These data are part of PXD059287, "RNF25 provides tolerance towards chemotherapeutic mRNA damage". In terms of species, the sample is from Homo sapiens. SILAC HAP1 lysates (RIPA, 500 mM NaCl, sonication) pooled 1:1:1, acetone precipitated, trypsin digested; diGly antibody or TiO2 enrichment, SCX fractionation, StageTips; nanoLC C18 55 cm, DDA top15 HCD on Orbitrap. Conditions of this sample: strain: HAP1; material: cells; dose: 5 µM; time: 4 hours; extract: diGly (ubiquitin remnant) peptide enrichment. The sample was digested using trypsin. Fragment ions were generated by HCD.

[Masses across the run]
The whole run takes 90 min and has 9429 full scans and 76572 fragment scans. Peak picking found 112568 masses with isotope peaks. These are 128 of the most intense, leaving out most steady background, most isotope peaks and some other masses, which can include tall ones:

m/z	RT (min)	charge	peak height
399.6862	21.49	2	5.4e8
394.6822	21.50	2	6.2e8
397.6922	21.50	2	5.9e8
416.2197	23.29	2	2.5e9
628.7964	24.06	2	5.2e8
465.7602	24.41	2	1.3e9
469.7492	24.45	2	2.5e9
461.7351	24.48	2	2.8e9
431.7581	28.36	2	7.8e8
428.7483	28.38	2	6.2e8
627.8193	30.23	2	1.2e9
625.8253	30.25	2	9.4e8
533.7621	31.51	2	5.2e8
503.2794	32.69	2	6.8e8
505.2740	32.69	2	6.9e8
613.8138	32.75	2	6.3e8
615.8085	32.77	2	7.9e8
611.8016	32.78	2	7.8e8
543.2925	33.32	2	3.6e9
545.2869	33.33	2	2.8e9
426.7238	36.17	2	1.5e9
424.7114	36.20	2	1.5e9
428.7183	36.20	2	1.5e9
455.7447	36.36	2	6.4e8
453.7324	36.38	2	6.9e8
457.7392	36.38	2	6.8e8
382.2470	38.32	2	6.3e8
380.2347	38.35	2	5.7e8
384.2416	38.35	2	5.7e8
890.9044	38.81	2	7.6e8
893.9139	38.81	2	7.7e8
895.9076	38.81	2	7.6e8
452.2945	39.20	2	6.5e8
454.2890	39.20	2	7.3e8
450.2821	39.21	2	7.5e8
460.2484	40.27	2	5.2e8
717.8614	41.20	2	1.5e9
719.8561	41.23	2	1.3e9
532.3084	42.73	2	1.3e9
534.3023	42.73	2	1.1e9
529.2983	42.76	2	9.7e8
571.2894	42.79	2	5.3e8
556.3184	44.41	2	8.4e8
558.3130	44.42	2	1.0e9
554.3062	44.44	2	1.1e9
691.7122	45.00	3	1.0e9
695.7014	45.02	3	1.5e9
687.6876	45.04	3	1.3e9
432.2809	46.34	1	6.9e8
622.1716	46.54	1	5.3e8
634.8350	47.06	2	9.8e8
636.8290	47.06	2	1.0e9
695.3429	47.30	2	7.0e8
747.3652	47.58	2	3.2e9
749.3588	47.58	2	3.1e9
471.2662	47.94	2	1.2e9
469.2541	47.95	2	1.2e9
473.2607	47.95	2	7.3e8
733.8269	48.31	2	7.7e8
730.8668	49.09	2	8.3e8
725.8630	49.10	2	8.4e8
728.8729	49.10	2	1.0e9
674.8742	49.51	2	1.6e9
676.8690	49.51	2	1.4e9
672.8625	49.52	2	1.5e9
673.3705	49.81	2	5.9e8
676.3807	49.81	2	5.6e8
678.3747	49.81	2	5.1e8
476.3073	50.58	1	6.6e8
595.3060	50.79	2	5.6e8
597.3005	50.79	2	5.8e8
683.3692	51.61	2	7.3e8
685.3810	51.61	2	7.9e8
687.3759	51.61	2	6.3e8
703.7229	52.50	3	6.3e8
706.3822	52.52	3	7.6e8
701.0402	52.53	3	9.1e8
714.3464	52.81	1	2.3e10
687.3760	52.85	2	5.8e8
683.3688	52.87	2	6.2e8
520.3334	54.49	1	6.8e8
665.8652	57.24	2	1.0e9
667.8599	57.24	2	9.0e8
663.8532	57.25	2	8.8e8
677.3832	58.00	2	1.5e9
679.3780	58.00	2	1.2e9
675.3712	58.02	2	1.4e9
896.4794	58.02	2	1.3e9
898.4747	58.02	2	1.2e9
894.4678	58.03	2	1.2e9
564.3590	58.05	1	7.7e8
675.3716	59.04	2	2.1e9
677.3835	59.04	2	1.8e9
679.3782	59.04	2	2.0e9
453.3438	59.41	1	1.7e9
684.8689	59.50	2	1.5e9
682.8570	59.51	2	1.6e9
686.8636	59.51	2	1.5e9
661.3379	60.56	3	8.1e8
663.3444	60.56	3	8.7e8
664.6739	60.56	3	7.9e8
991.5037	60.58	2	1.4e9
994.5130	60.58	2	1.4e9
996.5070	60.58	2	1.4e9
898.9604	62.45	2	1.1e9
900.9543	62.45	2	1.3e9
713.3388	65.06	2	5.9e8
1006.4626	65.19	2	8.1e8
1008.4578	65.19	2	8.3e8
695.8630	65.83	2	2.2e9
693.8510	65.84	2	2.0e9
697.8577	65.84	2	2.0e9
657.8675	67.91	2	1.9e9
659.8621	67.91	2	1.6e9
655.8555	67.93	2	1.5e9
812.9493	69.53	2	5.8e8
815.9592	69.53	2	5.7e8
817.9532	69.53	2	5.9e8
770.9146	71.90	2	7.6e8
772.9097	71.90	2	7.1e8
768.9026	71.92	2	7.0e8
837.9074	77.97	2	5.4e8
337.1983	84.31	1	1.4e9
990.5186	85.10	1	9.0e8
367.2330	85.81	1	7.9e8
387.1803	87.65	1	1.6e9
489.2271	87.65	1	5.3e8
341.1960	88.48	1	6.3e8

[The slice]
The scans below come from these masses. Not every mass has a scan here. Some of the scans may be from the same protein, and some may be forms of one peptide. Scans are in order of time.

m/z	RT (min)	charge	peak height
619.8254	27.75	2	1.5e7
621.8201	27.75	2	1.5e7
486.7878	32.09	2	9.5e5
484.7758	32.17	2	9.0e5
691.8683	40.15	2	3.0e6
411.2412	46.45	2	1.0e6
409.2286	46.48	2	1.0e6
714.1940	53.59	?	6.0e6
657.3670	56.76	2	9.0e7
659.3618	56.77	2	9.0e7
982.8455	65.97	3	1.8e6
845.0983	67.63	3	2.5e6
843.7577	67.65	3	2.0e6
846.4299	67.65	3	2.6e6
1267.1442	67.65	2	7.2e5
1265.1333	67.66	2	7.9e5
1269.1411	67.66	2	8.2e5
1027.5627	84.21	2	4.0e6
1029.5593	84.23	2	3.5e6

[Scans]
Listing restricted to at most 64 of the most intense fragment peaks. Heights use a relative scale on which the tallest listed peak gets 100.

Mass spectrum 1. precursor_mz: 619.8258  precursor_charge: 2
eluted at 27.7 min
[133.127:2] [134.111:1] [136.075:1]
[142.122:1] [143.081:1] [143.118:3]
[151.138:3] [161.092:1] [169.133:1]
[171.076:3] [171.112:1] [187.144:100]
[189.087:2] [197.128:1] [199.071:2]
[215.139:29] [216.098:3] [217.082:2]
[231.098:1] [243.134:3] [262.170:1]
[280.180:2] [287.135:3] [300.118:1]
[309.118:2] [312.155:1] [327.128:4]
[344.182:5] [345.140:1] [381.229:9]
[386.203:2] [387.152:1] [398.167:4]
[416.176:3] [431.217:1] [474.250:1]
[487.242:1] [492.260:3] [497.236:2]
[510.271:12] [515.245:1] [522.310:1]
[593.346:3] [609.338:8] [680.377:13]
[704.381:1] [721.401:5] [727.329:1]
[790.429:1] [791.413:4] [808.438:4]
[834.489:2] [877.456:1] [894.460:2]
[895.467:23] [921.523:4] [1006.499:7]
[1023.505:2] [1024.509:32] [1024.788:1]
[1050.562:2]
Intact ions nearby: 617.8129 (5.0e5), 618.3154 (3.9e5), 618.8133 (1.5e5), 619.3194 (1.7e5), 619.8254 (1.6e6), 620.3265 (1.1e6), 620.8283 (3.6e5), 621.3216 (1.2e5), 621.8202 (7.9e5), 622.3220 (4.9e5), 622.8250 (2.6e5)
Top hit: TLESQAVETEK[Label:2H(4)]
Match probability: 0.99
Ion assignments:
y1+	151.138
y2+	280.180
y3+	381.229
y4+	510.271
y5+	609.338
y6+	680.377
y7+	808.438
y8+	895.467
y9+	1024.509
b2+	215.139
b3+	344.182
b4+	431.217
y1-H2O+	133.127
y1-NH3+	134.111
y2-H2O+	262.170
y4-H2O+	492.260
y7-H2O+	790.429
y7-NH3+	791.413
y8-H2O+	877.456
y9-H2O+	1006.499
b2-H2O+	197.128
a2+	187.144
internal AV-CO	143.118
internal AV	171.112
internal ES-CO	189.087
internal ES-H2O	199.071
internal SQ	216.098
internal ES	217.082
internal ET	231.098
internal LE	243.134
internal SQA	287.135
internal ESQ-H2O	327.128
internal ESQ	345.140
internal SQAV	386.203
internal ESQA	416.176

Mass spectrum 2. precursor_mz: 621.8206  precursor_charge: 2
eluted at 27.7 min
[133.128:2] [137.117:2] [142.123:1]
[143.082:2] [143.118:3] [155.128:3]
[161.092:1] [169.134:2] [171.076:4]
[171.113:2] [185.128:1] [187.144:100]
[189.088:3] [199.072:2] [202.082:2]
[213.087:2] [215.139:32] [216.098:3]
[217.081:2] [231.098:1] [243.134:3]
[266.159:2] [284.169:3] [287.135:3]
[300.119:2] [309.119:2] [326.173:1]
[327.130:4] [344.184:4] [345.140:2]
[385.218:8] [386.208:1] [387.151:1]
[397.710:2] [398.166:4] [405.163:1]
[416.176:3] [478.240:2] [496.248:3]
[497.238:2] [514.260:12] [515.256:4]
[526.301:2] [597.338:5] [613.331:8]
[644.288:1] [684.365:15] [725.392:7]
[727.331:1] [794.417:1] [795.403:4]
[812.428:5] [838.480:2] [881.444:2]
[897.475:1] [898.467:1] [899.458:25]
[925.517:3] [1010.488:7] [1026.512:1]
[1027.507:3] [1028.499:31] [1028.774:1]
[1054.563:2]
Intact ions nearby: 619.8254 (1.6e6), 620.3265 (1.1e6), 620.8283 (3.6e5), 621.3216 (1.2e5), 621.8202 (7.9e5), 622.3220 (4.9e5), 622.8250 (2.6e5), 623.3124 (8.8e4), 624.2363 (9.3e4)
Compared with scan 1, this peptide measures about 3.99 Da heavier. Shared peaks include scan 1's b2+ and b3+. Moved by the same mass: scan 1's y1+ to 155.128, y2+ to 284.169, y3+ to 385.218, y4+ to 514.260, y5+ to 613.331.
Top hit: TLESQAVETEK[Label:13C(6)15N(2)]
Match probability: 0.99
Ion assignments:
y1+	155.128
y2+	284.169
y3+	385.218
y4+	514.260
y5+	613.331
y6+	684.365
y7+	812.428
y8+	899.458
y9+	1028.499
b2+	215.139
b3+	344.184
y1-H2O+	137.117
y2-H2O+	266.159
y4-H2O+	496.248
y4-NH3+	497.238
y7-H2O+	794.417
y7-NH3+	795.403
y7-H2O++	397.710
y8-H2O+	881.444
y9-H2O+	1010.488
b3-H2O+	326.173
a2+	187.144
internal AV-CO	143.118
internal AV	171.113
internal ES-CO	189.088
internal ES-H2O	199.072
internal ET-H2O	213.087
internal SQ	216.098
internal ES	217.081
internal ET	231.098
internal LE	243.134
internal SQA	287.135
internal ESQ-H2O	327.130
internal ESQ	345.140
internal ESQA	416.176

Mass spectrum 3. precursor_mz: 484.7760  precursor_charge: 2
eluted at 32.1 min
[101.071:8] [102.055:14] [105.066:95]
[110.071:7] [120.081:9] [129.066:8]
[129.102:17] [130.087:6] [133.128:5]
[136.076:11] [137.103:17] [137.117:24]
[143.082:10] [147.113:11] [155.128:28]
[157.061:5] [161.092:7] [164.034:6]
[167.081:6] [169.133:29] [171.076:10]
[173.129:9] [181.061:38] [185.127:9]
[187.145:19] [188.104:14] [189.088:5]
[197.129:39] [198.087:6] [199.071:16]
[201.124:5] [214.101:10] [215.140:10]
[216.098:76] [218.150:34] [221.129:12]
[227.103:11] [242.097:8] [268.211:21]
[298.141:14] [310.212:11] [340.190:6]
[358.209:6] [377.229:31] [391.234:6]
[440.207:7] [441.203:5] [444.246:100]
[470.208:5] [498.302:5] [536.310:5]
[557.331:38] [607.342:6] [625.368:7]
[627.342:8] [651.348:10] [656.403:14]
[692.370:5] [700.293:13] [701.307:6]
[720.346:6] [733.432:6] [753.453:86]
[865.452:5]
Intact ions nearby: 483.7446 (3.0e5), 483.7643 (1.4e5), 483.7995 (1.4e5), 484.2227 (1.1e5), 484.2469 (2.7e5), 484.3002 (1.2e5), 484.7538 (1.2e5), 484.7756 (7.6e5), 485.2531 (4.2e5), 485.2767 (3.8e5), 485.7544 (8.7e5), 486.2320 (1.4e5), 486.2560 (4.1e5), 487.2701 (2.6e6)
Top hit: SQPVLPEAK
Match probability: 0.99
Ion assignments:
y1+	147.113
y2+	218.150
y4+	444.246
y5+	557.331
y6+	656.403
y7+	753.453
y7++	377.229
b2+	216.098
y1-H2O+	129.102
y1-NH3+	130.087
y2-NH3+	201.124
b2-H2O+	198.087
b2-NH3+	199.071
a2+	188.104
internal PV-CO	169.133
internal PV	197.129
internal PE	227.103
internal PEA	298.141
internal PVL	310.212
internal LPE	340.190
internal PVLPE	536.310
internal PVLPEA	607.342
imm. Q	101.071
imm. E	102.055

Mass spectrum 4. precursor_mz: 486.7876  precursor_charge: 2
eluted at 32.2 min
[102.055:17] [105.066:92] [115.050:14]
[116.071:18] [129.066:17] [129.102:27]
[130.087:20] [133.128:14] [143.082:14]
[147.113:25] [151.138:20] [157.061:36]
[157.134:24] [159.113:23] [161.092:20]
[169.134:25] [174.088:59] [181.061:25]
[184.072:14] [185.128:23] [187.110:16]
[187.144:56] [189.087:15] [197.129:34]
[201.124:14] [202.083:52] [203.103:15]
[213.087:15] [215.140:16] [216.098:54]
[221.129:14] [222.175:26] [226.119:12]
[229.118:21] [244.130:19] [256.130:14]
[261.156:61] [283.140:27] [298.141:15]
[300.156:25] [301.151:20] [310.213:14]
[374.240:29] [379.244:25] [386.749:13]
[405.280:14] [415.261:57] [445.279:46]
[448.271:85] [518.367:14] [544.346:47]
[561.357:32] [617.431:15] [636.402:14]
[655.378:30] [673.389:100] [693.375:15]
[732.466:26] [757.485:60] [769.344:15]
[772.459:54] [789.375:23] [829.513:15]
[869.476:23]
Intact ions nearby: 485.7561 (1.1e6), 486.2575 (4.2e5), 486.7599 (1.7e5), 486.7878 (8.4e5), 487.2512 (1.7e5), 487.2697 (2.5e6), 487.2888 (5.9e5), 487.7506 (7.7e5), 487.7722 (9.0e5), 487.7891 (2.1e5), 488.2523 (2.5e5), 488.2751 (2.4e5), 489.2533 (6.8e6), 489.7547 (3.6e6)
Relative to scan 3, this peptide measures about 4.02 Da heavier. Shared peaks include that scan's b2+. Shifted by that mass, divided by the ion's charge: that scan's y1+ to 151.138, y2+ to 222.175, y4+ to 448.271, y5+ to 561.357, y7++ to 379.244.
Top hit: SQPVLPEAK[Label:2H(4)]
Match probability: 0.99
Ion assignments:
y1+	151.138
y2+	222.175
y4+	448.271
y5+	561.357
y7++	379.244
b2+	216.098
y1-H2O+	133.128
imm. E	102.055

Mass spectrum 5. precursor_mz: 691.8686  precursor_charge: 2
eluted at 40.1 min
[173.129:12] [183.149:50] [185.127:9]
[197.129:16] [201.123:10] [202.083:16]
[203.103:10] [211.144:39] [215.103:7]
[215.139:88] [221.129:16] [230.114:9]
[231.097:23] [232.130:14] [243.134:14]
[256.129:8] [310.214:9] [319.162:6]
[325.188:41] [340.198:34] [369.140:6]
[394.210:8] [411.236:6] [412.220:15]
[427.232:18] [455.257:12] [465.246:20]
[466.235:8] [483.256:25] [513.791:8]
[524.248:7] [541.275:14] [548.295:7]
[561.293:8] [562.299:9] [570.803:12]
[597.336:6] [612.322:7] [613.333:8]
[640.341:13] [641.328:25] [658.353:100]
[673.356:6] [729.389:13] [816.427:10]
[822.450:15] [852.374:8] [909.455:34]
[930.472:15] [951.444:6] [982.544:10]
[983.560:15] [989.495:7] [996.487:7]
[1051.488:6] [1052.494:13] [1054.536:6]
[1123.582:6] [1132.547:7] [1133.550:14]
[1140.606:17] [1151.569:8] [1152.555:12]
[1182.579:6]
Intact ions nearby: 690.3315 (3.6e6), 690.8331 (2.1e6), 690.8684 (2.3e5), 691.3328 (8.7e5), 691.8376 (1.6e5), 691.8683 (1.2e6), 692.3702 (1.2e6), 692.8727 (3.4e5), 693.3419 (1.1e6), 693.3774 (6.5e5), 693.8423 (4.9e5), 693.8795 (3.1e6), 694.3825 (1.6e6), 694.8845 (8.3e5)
Top hit: EIPLNSAPK[GG]SNV
Match probability: 0.99
Ion assignments:
y2+	232.130
y3+	319.162
y4+	561.293
y5+	658.353
y6+	729.389
y7+	816.427
y8+	930.472
y10+	1140.606
y10++	570.803
b2+	243.134
b8+	822.450
y2-NH3+	215.103
y5-H2O+	640.341
y5-NH3+	641.328
y10-NH3+	1123.582
y10-NH3++	562.299
a2+	215.139
internal SAP	256.129
internal PLN	325.188
internal APK[GG]	411.236
internal PLNS	412.220
internal PK[GG]S	427.232
internal PLNSA	483.256
internal PK[GG]SN	541.275

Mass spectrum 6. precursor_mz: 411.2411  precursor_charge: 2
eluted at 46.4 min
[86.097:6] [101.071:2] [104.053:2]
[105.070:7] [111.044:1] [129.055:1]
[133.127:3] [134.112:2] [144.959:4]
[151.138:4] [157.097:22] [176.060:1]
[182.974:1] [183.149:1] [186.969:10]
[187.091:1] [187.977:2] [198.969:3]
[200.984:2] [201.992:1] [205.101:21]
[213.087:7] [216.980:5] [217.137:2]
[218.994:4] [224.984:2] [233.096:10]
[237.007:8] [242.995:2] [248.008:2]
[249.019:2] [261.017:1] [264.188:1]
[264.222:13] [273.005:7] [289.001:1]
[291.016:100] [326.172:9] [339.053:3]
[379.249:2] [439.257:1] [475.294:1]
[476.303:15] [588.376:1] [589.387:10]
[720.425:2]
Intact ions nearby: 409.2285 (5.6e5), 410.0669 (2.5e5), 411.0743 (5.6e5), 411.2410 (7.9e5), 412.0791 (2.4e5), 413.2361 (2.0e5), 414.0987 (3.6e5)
Top hit: TMLPDLK[Label:2H(4)]
Match probability: 0.99
Ion assignments:
y1+	151.138
y2+	264.222
y3+	379.249
y4+	476.303
y5+	589.387
y6+	720.425
b2+	233.096
y1-H2O+	133.127
y1-NH3+	134.112
a2+	205.101
internal LPD	326.172
internal LPDL	439.257
imm. L/I	86.097
imm. M	104.053

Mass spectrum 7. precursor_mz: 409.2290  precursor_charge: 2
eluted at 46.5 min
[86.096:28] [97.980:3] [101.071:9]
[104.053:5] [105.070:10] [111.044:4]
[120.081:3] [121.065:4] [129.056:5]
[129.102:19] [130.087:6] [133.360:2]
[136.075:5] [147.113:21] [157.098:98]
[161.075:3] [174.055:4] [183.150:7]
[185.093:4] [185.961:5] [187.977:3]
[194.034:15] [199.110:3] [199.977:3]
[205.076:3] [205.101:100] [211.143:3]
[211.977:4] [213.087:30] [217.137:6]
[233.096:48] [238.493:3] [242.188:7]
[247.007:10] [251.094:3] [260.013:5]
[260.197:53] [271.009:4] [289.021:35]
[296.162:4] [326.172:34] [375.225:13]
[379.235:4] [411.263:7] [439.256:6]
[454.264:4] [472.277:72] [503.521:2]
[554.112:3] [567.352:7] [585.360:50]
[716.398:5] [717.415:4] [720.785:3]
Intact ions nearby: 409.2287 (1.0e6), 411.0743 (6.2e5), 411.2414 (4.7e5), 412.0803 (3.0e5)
Relative to scan 6, the neutral mass is about 4.02 Da lighter. Shared peaks include that scan's b2+. Moved by the same mass: scan 6's y1+ to 147.113, y2+ to 260.197, y3+ to 375.225, y4+ to 472.277, y5+ to 585.360.
Top hit: TMLPDLK
Match probability: 0.99
Ion assignments:
y1+	147.113
y2+	260.197
y3+	375.225
y4+	472.277
y5+	585.360
y6+	716.398
b2+	233.096
y1-H2O+	129.102
y1-NH3+	130.087
y2-H2O+	242.188
y4-H2O+	454.264
y5-H2O+	567.352
a2+	205.101
internal LP-CO	183.150
internal PD-CO	185.093
internal LP	211.143
internal PD	213.087
internal LPD	326.172
internal LPDL	439.256
imm. L/I	86.096
imm. M	104.053

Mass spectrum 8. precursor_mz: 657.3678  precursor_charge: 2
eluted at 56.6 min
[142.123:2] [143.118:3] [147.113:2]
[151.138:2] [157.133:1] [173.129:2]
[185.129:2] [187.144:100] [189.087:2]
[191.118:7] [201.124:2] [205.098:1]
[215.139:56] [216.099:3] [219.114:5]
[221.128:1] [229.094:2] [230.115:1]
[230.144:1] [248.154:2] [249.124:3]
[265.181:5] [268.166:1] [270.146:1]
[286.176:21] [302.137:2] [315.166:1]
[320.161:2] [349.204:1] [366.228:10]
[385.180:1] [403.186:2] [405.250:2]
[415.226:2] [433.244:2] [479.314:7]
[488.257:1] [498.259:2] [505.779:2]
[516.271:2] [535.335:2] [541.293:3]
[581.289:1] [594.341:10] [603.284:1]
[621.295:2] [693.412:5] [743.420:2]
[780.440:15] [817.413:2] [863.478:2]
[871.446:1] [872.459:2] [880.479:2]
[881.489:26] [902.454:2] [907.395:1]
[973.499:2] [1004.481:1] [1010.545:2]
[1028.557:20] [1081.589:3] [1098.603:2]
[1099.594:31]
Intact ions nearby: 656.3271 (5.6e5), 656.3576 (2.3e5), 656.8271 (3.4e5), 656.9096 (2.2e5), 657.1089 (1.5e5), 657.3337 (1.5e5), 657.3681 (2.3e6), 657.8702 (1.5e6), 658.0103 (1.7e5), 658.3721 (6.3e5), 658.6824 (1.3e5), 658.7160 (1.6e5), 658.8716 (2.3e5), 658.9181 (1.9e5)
Top hit: TLAFTSVDLTNK[Label:2H(4)]
Match probability: 0.99
Ion assignments:
y1+	151.138
y2+	265.181
y3+	366.228
y4+	479.314
y5+	594.341
y6+	693.412
y7+	780.440
y8+	881.489
y9+	1028.557
y10+	1099.594
b2+	215.139
b3+	286.176
b4+	433.244
y2-NH3+	248.154
y3-NH3+	349.204
y8-H2O+	863.478
y9-H2O+	1010.545
y9-H2O++	505.779
y10-H2O+	1081.589
y10-H2O++	541.293
b3-H2O+	268.166
b8-H2O+	817.413
a2+	187.144
a4+	405.250
internal LA-CO	157.133
internal LA	185.129
internal TS	189.087
internal AF-CO	191.118
internal TN	216.099
internal AF	219.114
internal FT-CO	221.128
internal FT	249.124
internal SVD	302.137
internal AFT	320.161
internal TSVD	403.186

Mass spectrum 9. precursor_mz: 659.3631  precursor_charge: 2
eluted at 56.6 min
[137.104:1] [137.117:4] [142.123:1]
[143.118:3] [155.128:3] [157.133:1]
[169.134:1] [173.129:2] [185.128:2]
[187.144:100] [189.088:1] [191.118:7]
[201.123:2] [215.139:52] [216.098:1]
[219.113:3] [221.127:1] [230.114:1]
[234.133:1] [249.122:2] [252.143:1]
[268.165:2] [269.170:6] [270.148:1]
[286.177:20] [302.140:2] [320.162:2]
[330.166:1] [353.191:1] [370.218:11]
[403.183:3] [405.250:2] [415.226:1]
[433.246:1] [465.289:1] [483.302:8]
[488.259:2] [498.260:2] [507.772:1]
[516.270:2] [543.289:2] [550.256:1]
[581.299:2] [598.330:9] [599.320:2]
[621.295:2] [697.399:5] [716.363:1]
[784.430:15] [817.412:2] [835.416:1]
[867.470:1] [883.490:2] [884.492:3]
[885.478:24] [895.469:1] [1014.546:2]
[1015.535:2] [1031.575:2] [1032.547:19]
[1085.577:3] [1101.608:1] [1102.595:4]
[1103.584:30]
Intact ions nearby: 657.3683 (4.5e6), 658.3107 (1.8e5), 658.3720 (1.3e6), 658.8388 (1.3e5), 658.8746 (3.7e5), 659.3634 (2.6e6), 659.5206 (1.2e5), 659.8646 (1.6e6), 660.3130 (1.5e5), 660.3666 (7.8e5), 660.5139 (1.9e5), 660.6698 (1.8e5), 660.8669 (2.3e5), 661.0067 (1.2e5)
Compared with scan 8, this peptide measures about 3.99 Da heavier. Shared peaks include scan 8's b2+, b3+ and b4+. Shifted by that mass: that scan's y1+ to 155.128, y2+ to 269.170, y3+ to 370.218, y4+ to 483.302, y5+ to 598.330.
Top hit: TLAFTSVDLTNK[Label:13C(6)15N(2)]
Match probability: 0.99
Ion assignments:
y1+	155.128
y2+	269.170
y3+	370.218
y4+	483.302
y5+	598.330
y6+	697.399
y7+	784.430
y8+	885.478
y9+	1032.547
y10+	1103.584
b2+	215.139
b3+	286.177
b4+	433.246
b8+	835.416
y1-H2O+	137.117
y2-NH3+	252.143
y3-NH3+	353.191
y4-H2O+	465.289
y5-NH3+	581.299
y8-H2O+	867.470
y9-H2O++	507.772
y10-H2O+	1085.577
y10-H2O++	543.289
b3-H2O+	268.165
b8-H2O+	817.412
a2+	187.144
a4+	405.250
internal LA-CO	157.133
internal LA	185.128
internal TS	189.088
internal AF-CO	191.118
internal TN	216.098
internal AF	219.113
internal FT-CO	221.127
internal FT	249.122
internal AFT	320.162
internal DLT	330.166
internal TSVD	403.183

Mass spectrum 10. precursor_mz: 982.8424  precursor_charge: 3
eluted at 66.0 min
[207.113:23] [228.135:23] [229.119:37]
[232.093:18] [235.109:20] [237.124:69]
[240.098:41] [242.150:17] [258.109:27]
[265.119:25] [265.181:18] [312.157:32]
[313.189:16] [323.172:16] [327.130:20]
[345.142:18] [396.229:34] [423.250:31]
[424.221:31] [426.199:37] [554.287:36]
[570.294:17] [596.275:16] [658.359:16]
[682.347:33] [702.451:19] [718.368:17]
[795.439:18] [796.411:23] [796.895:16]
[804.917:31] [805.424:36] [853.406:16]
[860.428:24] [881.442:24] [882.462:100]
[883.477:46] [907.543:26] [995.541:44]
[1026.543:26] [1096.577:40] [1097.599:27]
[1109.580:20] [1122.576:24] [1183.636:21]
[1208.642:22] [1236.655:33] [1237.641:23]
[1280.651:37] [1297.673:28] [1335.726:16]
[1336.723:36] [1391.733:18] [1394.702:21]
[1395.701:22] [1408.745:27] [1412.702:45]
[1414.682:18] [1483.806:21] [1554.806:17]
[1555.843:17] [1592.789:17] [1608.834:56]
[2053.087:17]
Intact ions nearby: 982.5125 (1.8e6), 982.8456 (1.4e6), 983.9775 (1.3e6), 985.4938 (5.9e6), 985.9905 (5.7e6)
Top hit: TTPIAM[Oxidation]SFAQFENLLGINVHTEDLLR
Match probability: 0.25
Close rivals: QLDKPDKGLNVQEQLEHTRNC[Nethylmaleimide]LLK picked at isotope +2, probability 0.15; QLDKPDKGLNVQ[Deamidated]EQLEHTRNC[Nethylmaleimide]LLK picked at isotope +1, probability 0.10
Ion assignments (top candidate):
y7+	883.477
y9+	1096.577
y14-NH3++	795.439

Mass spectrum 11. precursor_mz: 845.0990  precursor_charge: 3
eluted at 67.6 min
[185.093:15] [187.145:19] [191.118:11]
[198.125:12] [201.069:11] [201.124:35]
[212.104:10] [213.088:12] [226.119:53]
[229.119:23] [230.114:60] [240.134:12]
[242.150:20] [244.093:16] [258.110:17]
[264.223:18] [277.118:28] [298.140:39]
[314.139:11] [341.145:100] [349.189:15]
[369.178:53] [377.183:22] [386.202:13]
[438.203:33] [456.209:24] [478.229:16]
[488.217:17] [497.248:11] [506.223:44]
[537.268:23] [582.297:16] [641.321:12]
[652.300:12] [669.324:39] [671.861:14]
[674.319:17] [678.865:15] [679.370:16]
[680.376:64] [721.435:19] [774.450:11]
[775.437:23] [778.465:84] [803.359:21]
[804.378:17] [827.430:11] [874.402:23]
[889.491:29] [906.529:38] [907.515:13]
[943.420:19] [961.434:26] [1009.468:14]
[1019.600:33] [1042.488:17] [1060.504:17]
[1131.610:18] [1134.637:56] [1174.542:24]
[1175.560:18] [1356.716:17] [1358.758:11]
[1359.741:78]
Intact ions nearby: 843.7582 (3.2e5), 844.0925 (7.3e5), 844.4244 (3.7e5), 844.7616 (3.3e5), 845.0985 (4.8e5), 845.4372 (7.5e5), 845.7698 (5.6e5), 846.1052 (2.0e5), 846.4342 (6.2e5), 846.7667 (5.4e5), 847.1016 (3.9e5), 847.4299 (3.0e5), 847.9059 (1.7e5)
Top hit: TGAFEPAEASVNPQDLQGSLQELK[Label:2H(4)]
Match probability: 0.99
Ion assignments:
y2+	264.223
y6+	721.435
y7+	778.465
y8+	906.529
y9+	1019.600
y10+	1134.637
y12+	1359.741
y12++	680.376
b3+	230.114
b4+	377.183
b5+	506.223
b7+	674.319
b8+	803.359
b9+	874.402
b10+	961.434
b11+	1060.504
b12+	1174.542
y8-NH3+	889.491
y12-NH3++	671.861
b3-H2O+	212.104
b5-H2O+	488.217
b10-H2O+	943.420
b11-H2O+	1042.488
a4+	349.189
a5+	478.229
internal PQ-CO	198.125
internal SL	201.124
internal PQ	226.119
internal DL	229.119
internal LQ	242.150
internal QD	244.093
internal QE	258.110
internal FE	277.118
internal EPA	298.140
internal PQD	341.145
internal PAEA	369.178
internal LQGS	386.202
internal PAEAS	456.209

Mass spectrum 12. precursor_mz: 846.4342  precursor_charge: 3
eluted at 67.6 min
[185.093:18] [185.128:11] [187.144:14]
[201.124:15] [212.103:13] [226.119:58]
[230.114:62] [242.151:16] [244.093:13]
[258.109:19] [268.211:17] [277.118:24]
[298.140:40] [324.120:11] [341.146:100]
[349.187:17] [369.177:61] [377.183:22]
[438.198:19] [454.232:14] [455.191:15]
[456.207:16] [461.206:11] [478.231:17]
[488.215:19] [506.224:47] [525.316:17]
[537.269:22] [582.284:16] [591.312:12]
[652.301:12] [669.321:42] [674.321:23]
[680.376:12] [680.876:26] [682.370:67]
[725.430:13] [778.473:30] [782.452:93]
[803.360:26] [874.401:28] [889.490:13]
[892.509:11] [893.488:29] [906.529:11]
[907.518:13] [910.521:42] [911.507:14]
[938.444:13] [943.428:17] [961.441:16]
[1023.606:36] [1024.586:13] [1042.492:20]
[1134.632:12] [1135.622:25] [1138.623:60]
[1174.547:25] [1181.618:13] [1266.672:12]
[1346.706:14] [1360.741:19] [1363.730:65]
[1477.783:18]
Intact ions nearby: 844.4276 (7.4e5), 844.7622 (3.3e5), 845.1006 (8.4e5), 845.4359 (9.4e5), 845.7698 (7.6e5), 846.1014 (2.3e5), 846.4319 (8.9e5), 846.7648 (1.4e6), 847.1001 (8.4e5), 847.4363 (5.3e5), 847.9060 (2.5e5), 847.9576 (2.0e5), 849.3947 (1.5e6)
Relative to scan 11, this peptide measures about 4.01 Da heavier. The peaks in common include scan 11's b3+, b4+, b5+, b7+, b8+, b9+, b10+ and b12+. Shifted by that mass: scan 11's y6+ to 725.430, y8+ to 910.521, y9+ to 1023.606, y10+ to 1138.623, y12+ to 1363.730.
Top hit: TGAFEPAEASVNPQDLQGSLQELK[Label:13C(6)15N(2)]
Match probability: 0.90
Ion assignments:
y2+	268.211
y4+	525.316
y6+	725.430
y7+	782.452
y8+	910.521
y9+	1023.606
y10+	1138.623
y11+	1266.672
y12+	1363.730
y12++	682.370
y13+	1477.783
b3+	230.114
b4+	377.183
b5+	506.224
b7+	674.321
b8+	803.360
b9+	874.401
b10+	961.441
b12+	1174.547
y8-H2O+	892.509
y8-NH3+	893.488
y12-NH3+	1346.706
b3-H2O+	212.103
b5-H2O+	488.215
b10-H2O+	943.428
b11-H2O+	1042.492
a4+	349.187
a5+	478.231
internal SL	201.124
internal PQ	226.119
internal LQ	242.151
internal QD	244.093
internal QE	258.109
internal FE	277.118
internal EPA	298.140
internal PQD	341.146
internal PAEA	369.177
internal PQDL	454.232
internal NPQD	455.191
internal PAEAS	456.207

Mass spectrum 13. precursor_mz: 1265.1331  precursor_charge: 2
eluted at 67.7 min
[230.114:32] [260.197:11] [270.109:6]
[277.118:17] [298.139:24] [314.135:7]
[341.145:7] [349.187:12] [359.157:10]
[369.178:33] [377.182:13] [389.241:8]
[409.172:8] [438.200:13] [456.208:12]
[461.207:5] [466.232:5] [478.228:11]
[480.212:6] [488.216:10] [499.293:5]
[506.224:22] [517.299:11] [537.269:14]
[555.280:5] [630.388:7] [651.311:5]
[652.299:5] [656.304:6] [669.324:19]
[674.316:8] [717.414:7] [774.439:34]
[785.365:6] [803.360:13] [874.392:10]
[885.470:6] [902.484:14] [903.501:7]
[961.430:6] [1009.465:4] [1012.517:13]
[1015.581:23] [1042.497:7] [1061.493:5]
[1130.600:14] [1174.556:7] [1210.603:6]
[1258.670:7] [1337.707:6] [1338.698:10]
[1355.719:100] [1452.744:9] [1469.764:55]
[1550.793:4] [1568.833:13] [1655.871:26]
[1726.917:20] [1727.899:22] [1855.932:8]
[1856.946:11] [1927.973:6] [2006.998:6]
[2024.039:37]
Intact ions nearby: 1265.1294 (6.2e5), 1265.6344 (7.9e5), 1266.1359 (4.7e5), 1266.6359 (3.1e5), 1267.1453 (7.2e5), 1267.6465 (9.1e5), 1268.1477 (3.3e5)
Against scan 11, the neutral mass is about 4.02 Da lighter. Recurring here: that scan's b3+, b4+, b5+, b7+, b8+, b9+, b10+ and b12+. Shifted by that mass: that scan's y2+ to 260.197, y6+ to 717.414, y7+ to 774.439, y9+ to 1015.581, y10+ to 1130.600.
Top hit: TGAFEPAEASVNPQDLQGSLQELK
Match probability: 0.99
Ion assignments:
y2+	260.197
y3+	389.241
y4+	517.299
y5+	630.388
y6+	717.414
y7+	774.439
y8+	902.484
y9+	1015.581
y10+	1130.600
y11+	1258.670
y12+	1355.719
y13+	1469.764
y14+	1568.833
y15+	1655.871
y16+	1726.917
y17+	1855.932
y19+	2024.039
y19++	1012.517
b3+	230.114
b4+	377.182
b5+	506.224
b7+	674.316
b8+	803.360
b9+	874.392
b10+	961.430
b12+	1174.556
y4-H2O+	499.293
y8-NH3+	885.470
y12-H2O+	1337.707
y12-NH3+	1338.698
y13-NH3+	1452.744
y19-NH3+	2006.998
b5-H2O+	488.216
b7-H2O+	656.304
b11-H2O+	1042.497
a4+	349.187
a5+	478.228
internal FE	277.118
internal EPA	298.139
internal PQD	341.145
internal AEAS	359.157
internal PAEA	369.178
internal PAEAS	456.208
internal PAEASV	555.280
y17+ isotope	1856.946

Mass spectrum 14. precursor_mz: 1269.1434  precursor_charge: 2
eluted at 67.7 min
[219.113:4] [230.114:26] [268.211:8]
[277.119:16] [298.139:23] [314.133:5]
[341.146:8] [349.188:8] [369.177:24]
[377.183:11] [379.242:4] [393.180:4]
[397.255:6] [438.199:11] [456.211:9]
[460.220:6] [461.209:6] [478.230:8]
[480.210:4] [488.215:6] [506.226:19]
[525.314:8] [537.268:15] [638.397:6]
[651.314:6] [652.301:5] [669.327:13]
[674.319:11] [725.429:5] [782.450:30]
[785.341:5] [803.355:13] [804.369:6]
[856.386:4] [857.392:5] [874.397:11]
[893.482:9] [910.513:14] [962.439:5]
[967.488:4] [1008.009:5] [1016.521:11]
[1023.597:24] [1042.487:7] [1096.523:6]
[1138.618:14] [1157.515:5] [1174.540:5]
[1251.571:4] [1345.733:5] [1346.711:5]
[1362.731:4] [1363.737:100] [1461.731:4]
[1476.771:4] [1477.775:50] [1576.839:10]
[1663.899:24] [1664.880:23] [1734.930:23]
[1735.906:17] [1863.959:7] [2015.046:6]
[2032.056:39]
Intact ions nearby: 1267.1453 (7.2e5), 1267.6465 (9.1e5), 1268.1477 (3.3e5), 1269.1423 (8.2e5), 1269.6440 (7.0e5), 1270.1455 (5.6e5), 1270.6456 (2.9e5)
Same neutral mass as scan 12, at another charge and at about the same time. The peaks in common include scan 12's y4+, y6+, y7+, y8+, y9+, y10+, y12+ and y13+.
Top hit: TGAFEPAEASVNPQDLQGSLQELK[Label:13C(6)15N(2)]
Match probability: 0.99
Ion assignments:
y2+	268.211
y3+	397.255
y4+	525.314
y5+	638.397
y6+	725.429
y7+	782.450
y8+	910.513
y9+	1023.597
y10+	1138.618
y12+	1363.737
y13+	1477.775
y14+	1576.839
y15+	1663.899
y16+	1734.930
y17+	1863.959
y19+	2032.056
y19++	1016.521
b3+	230.114
b4+	377.183
b5+	506.226
b7+	674.319
b8+	803.355
b9+	874.397
b12+	1174.540
y3-H2O+	379.242
y8-NH3+	893.482
y12-H2O+	1345.733
y12-NH3+	1346.711
y19-NH3+	2015.046
y19-NH3++	1008.009
b5-H2O+	488.215
b8-H2O+	785.341
b9-H2O+	856.386
b11-H2O+	1042.487
b12-NH3+	1157.515
a4+	349.188
a5+	478.230
internal AF	219.113
internal FE	277.119
internal EPA	298.139
internal PQD	341.146
internal PAEA	369.177
internal PAEAS	456.211

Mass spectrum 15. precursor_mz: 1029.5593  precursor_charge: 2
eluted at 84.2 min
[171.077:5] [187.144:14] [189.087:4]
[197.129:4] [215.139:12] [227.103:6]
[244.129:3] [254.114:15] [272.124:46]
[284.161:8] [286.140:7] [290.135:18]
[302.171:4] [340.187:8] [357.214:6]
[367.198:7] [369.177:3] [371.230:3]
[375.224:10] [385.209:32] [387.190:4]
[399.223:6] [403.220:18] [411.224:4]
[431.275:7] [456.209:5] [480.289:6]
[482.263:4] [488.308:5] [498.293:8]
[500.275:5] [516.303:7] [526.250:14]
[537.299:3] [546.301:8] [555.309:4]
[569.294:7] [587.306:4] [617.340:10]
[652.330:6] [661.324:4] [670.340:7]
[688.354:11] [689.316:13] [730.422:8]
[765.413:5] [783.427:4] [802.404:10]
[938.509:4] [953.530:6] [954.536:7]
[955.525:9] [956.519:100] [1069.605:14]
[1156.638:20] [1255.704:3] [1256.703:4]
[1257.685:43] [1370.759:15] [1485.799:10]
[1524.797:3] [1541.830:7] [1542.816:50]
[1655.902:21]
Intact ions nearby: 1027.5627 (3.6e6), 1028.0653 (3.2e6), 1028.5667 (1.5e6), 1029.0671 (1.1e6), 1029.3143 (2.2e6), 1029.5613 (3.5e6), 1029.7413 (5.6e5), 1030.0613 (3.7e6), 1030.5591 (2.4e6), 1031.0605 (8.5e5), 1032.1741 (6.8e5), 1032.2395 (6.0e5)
Top hit: TSTILGDITSIPELADYIK[Label:13C(6)15N(2)]
Match probability: 0.99
Ion assignments:
y3+	431.275
y4+	546.301
y5+	617.340
y6+	730.422
y8+	956.519
y9+	1069.605
y10+	1156.638
y11+	1257.685
y12+	1370.759
y13+	1485.799
y14+	1542.816
y15+	1655.902
b2+	189.087
b3+	290.135
b4+	403.220
b5+	516.303
b7+	688.354
y8-H2O+	938.509
y14-H2O+	1524.797
b2-H2O+	171.077
b3-H2O+	272.124
b4-H2O+	385.209
b5-H2O+	498.293
b6-H2O+	555.309
b7-H2O+	670.340
b8-H2O+	783.427
a4+	375.224
a5+	488.308
internal TI-CO	187.144
internal TI-H2O	197.129
internal TI	215.139
internal PE	227.103
internal STI-H2O	284.161
internal LGD	286.140
internal STI	302.171
internal IPE	340.187
internal GDIT	387.190
internal ILGD	399.223
internal PELA	411.224
internal PELAD	526.250
internal PELADY	689.316

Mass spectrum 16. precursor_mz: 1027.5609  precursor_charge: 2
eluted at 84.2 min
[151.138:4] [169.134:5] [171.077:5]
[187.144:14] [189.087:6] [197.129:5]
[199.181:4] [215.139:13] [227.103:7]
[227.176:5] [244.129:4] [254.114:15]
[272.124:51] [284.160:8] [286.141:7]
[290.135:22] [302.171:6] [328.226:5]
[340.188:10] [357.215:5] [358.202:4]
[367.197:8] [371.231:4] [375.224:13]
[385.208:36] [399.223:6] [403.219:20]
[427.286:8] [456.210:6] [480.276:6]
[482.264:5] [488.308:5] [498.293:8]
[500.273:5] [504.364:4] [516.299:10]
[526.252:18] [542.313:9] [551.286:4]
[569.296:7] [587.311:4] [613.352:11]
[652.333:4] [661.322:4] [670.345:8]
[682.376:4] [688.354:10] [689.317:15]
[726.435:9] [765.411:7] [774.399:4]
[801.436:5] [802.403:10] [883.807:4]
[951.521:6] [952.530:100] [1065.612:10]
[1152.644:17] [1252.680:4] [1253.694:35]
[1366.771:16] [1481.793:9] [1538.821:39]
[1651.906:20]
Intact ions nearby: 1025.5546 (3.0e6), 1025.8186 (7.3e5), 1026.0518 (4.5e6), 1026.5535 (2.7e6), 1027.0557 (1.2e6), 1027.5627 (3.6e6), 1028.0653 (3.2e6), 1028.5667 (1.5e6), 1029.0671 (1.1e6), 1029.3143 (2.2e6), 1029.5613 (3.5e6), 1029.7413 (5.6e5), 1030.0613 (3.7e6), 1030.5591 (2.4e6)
Against scan 15, the neutral mass is about 4.00 Da lighter. Shared peaks include scan 15's b2+, b3+, b4+, b5+ and b7+. Moved by the same mass: that scan's y3+ to 427.286, y4+ to 542.313, y5+ to 613.352, y6+ to 726.435, y8+ to 952.530.
Top hit: TSTILGDITSIPELADYIK[Label:2H(4)]
Match probability: 0.99
Ion assignments:
y1+	151.138
y3+	427.286
y4+	542.313
y5+	613.352
y6+	726.435
y8+	952.530
y9+	1065.612
y10+	1152.644
y11+	1253.694
y12+	1366.771
y13+	1481.793
y14+	1538.821
y15+	1651.906
b2+	189.087
b3+	290.135
b4+	403.219
b5+	516.299
b7+	688.354
b8+	801.436
b2-H2O+	171.077
b3-H2O+	272.124
b4-H2O+	385.208
b5-H2O+	498.293
b7-H2O+	670.345
a4+	375.224
a5+	488.308
internal TI-CO	187.144
internal TI-H2O	197.129
internal IL-CO	199.181
internal TI	215.139
internal PE	227.103
internal IL	227.176
internal STI-H2O	284.160
internal LGD	286.141
internal STI	302.171
internal TIL	328.226
internal IPE	340.188
internal ILGD	399.223
internal PELAD	526.252
internal PELADY	689.317

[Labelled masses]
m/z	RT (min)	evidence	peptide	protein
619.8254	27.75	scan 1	TLESQAVETEK[Label:2H(4)]	NLE1
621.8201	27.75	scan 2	TLESQAVETEK[Label:13C(6)15N(2)]	NLE1
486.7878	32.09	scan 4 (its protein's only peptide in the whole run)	SQPVLPEAK[Label:2H(4)]	CHD2 (rests on one peptide)
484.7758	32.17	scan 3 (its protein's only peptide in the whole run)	SQPVLPEAK	CHD2 (rests on one peptide)
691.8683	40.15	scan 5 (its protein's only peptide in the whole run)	EIPLNSAPK[GG]SNV	SYS1 (rests on one peptide)
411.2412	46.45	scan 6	TMLPDLK[Label:2H(4)]	DIAPH2
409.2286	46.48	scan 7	TMLPDLK	DIAPH2
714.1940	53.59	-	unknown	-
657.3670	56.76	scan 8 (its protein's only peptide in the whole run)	TLAFTSVDLTNK[Label:2H(4)]	ACOT13 (rests on one peptide)
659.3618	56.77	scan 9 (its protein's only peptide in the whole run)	TLAFTSVDLTNK[Label:13C(6)15N(2)]	ACOT13 (rests on one peptide)
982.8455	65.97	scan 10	TTPIAM[Oxidation]SFAQFENLLGINVHTEDLLR (only a guess)	-
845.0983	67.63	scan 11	TGAFEPAEASVNPQDLQGSLQELK[Label:2H(4)]	NLE1
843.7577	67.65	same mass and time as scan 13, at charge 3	TGAFEPAEASVNPQDLQGSLQELK	NLE1
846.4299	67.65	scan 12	TGAFEPAEASVNPQDLQGSLQELK[Label:13C(6)15N(2)]	NLE1
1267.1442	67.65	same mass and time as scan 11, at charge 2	TGAFEPAEASVNPQDLQGSLQELK[Label:2H(4)]	NLE1
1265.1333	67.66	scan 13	TGAFEPAEASVNPQDLQGSLQELK	NLE1
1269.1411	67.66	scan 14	TGAFEPAEASVNPQDLQGSLQELK[Label:13C(6)15N(2)]	NLE1
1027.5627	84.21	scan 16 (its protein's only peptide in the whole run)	TSTILGDITSIPELADYIK[Label:2H(4)]	FERMT2 (rests on one peptide)
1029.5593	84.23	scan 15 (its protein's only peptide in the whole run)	TSTILGDITSIPELADYIK[Label:13C(6)15N(2)]	FERMT2 (rests on one peptide)

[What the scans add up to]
- Scans 1, 2, 11, 12, 13 and 14: 2 peptides of Notchless protein homolog 1 (NLE1, Q9NVX2). These scans cover residues 76-86 and 303-326 of its 485 residues.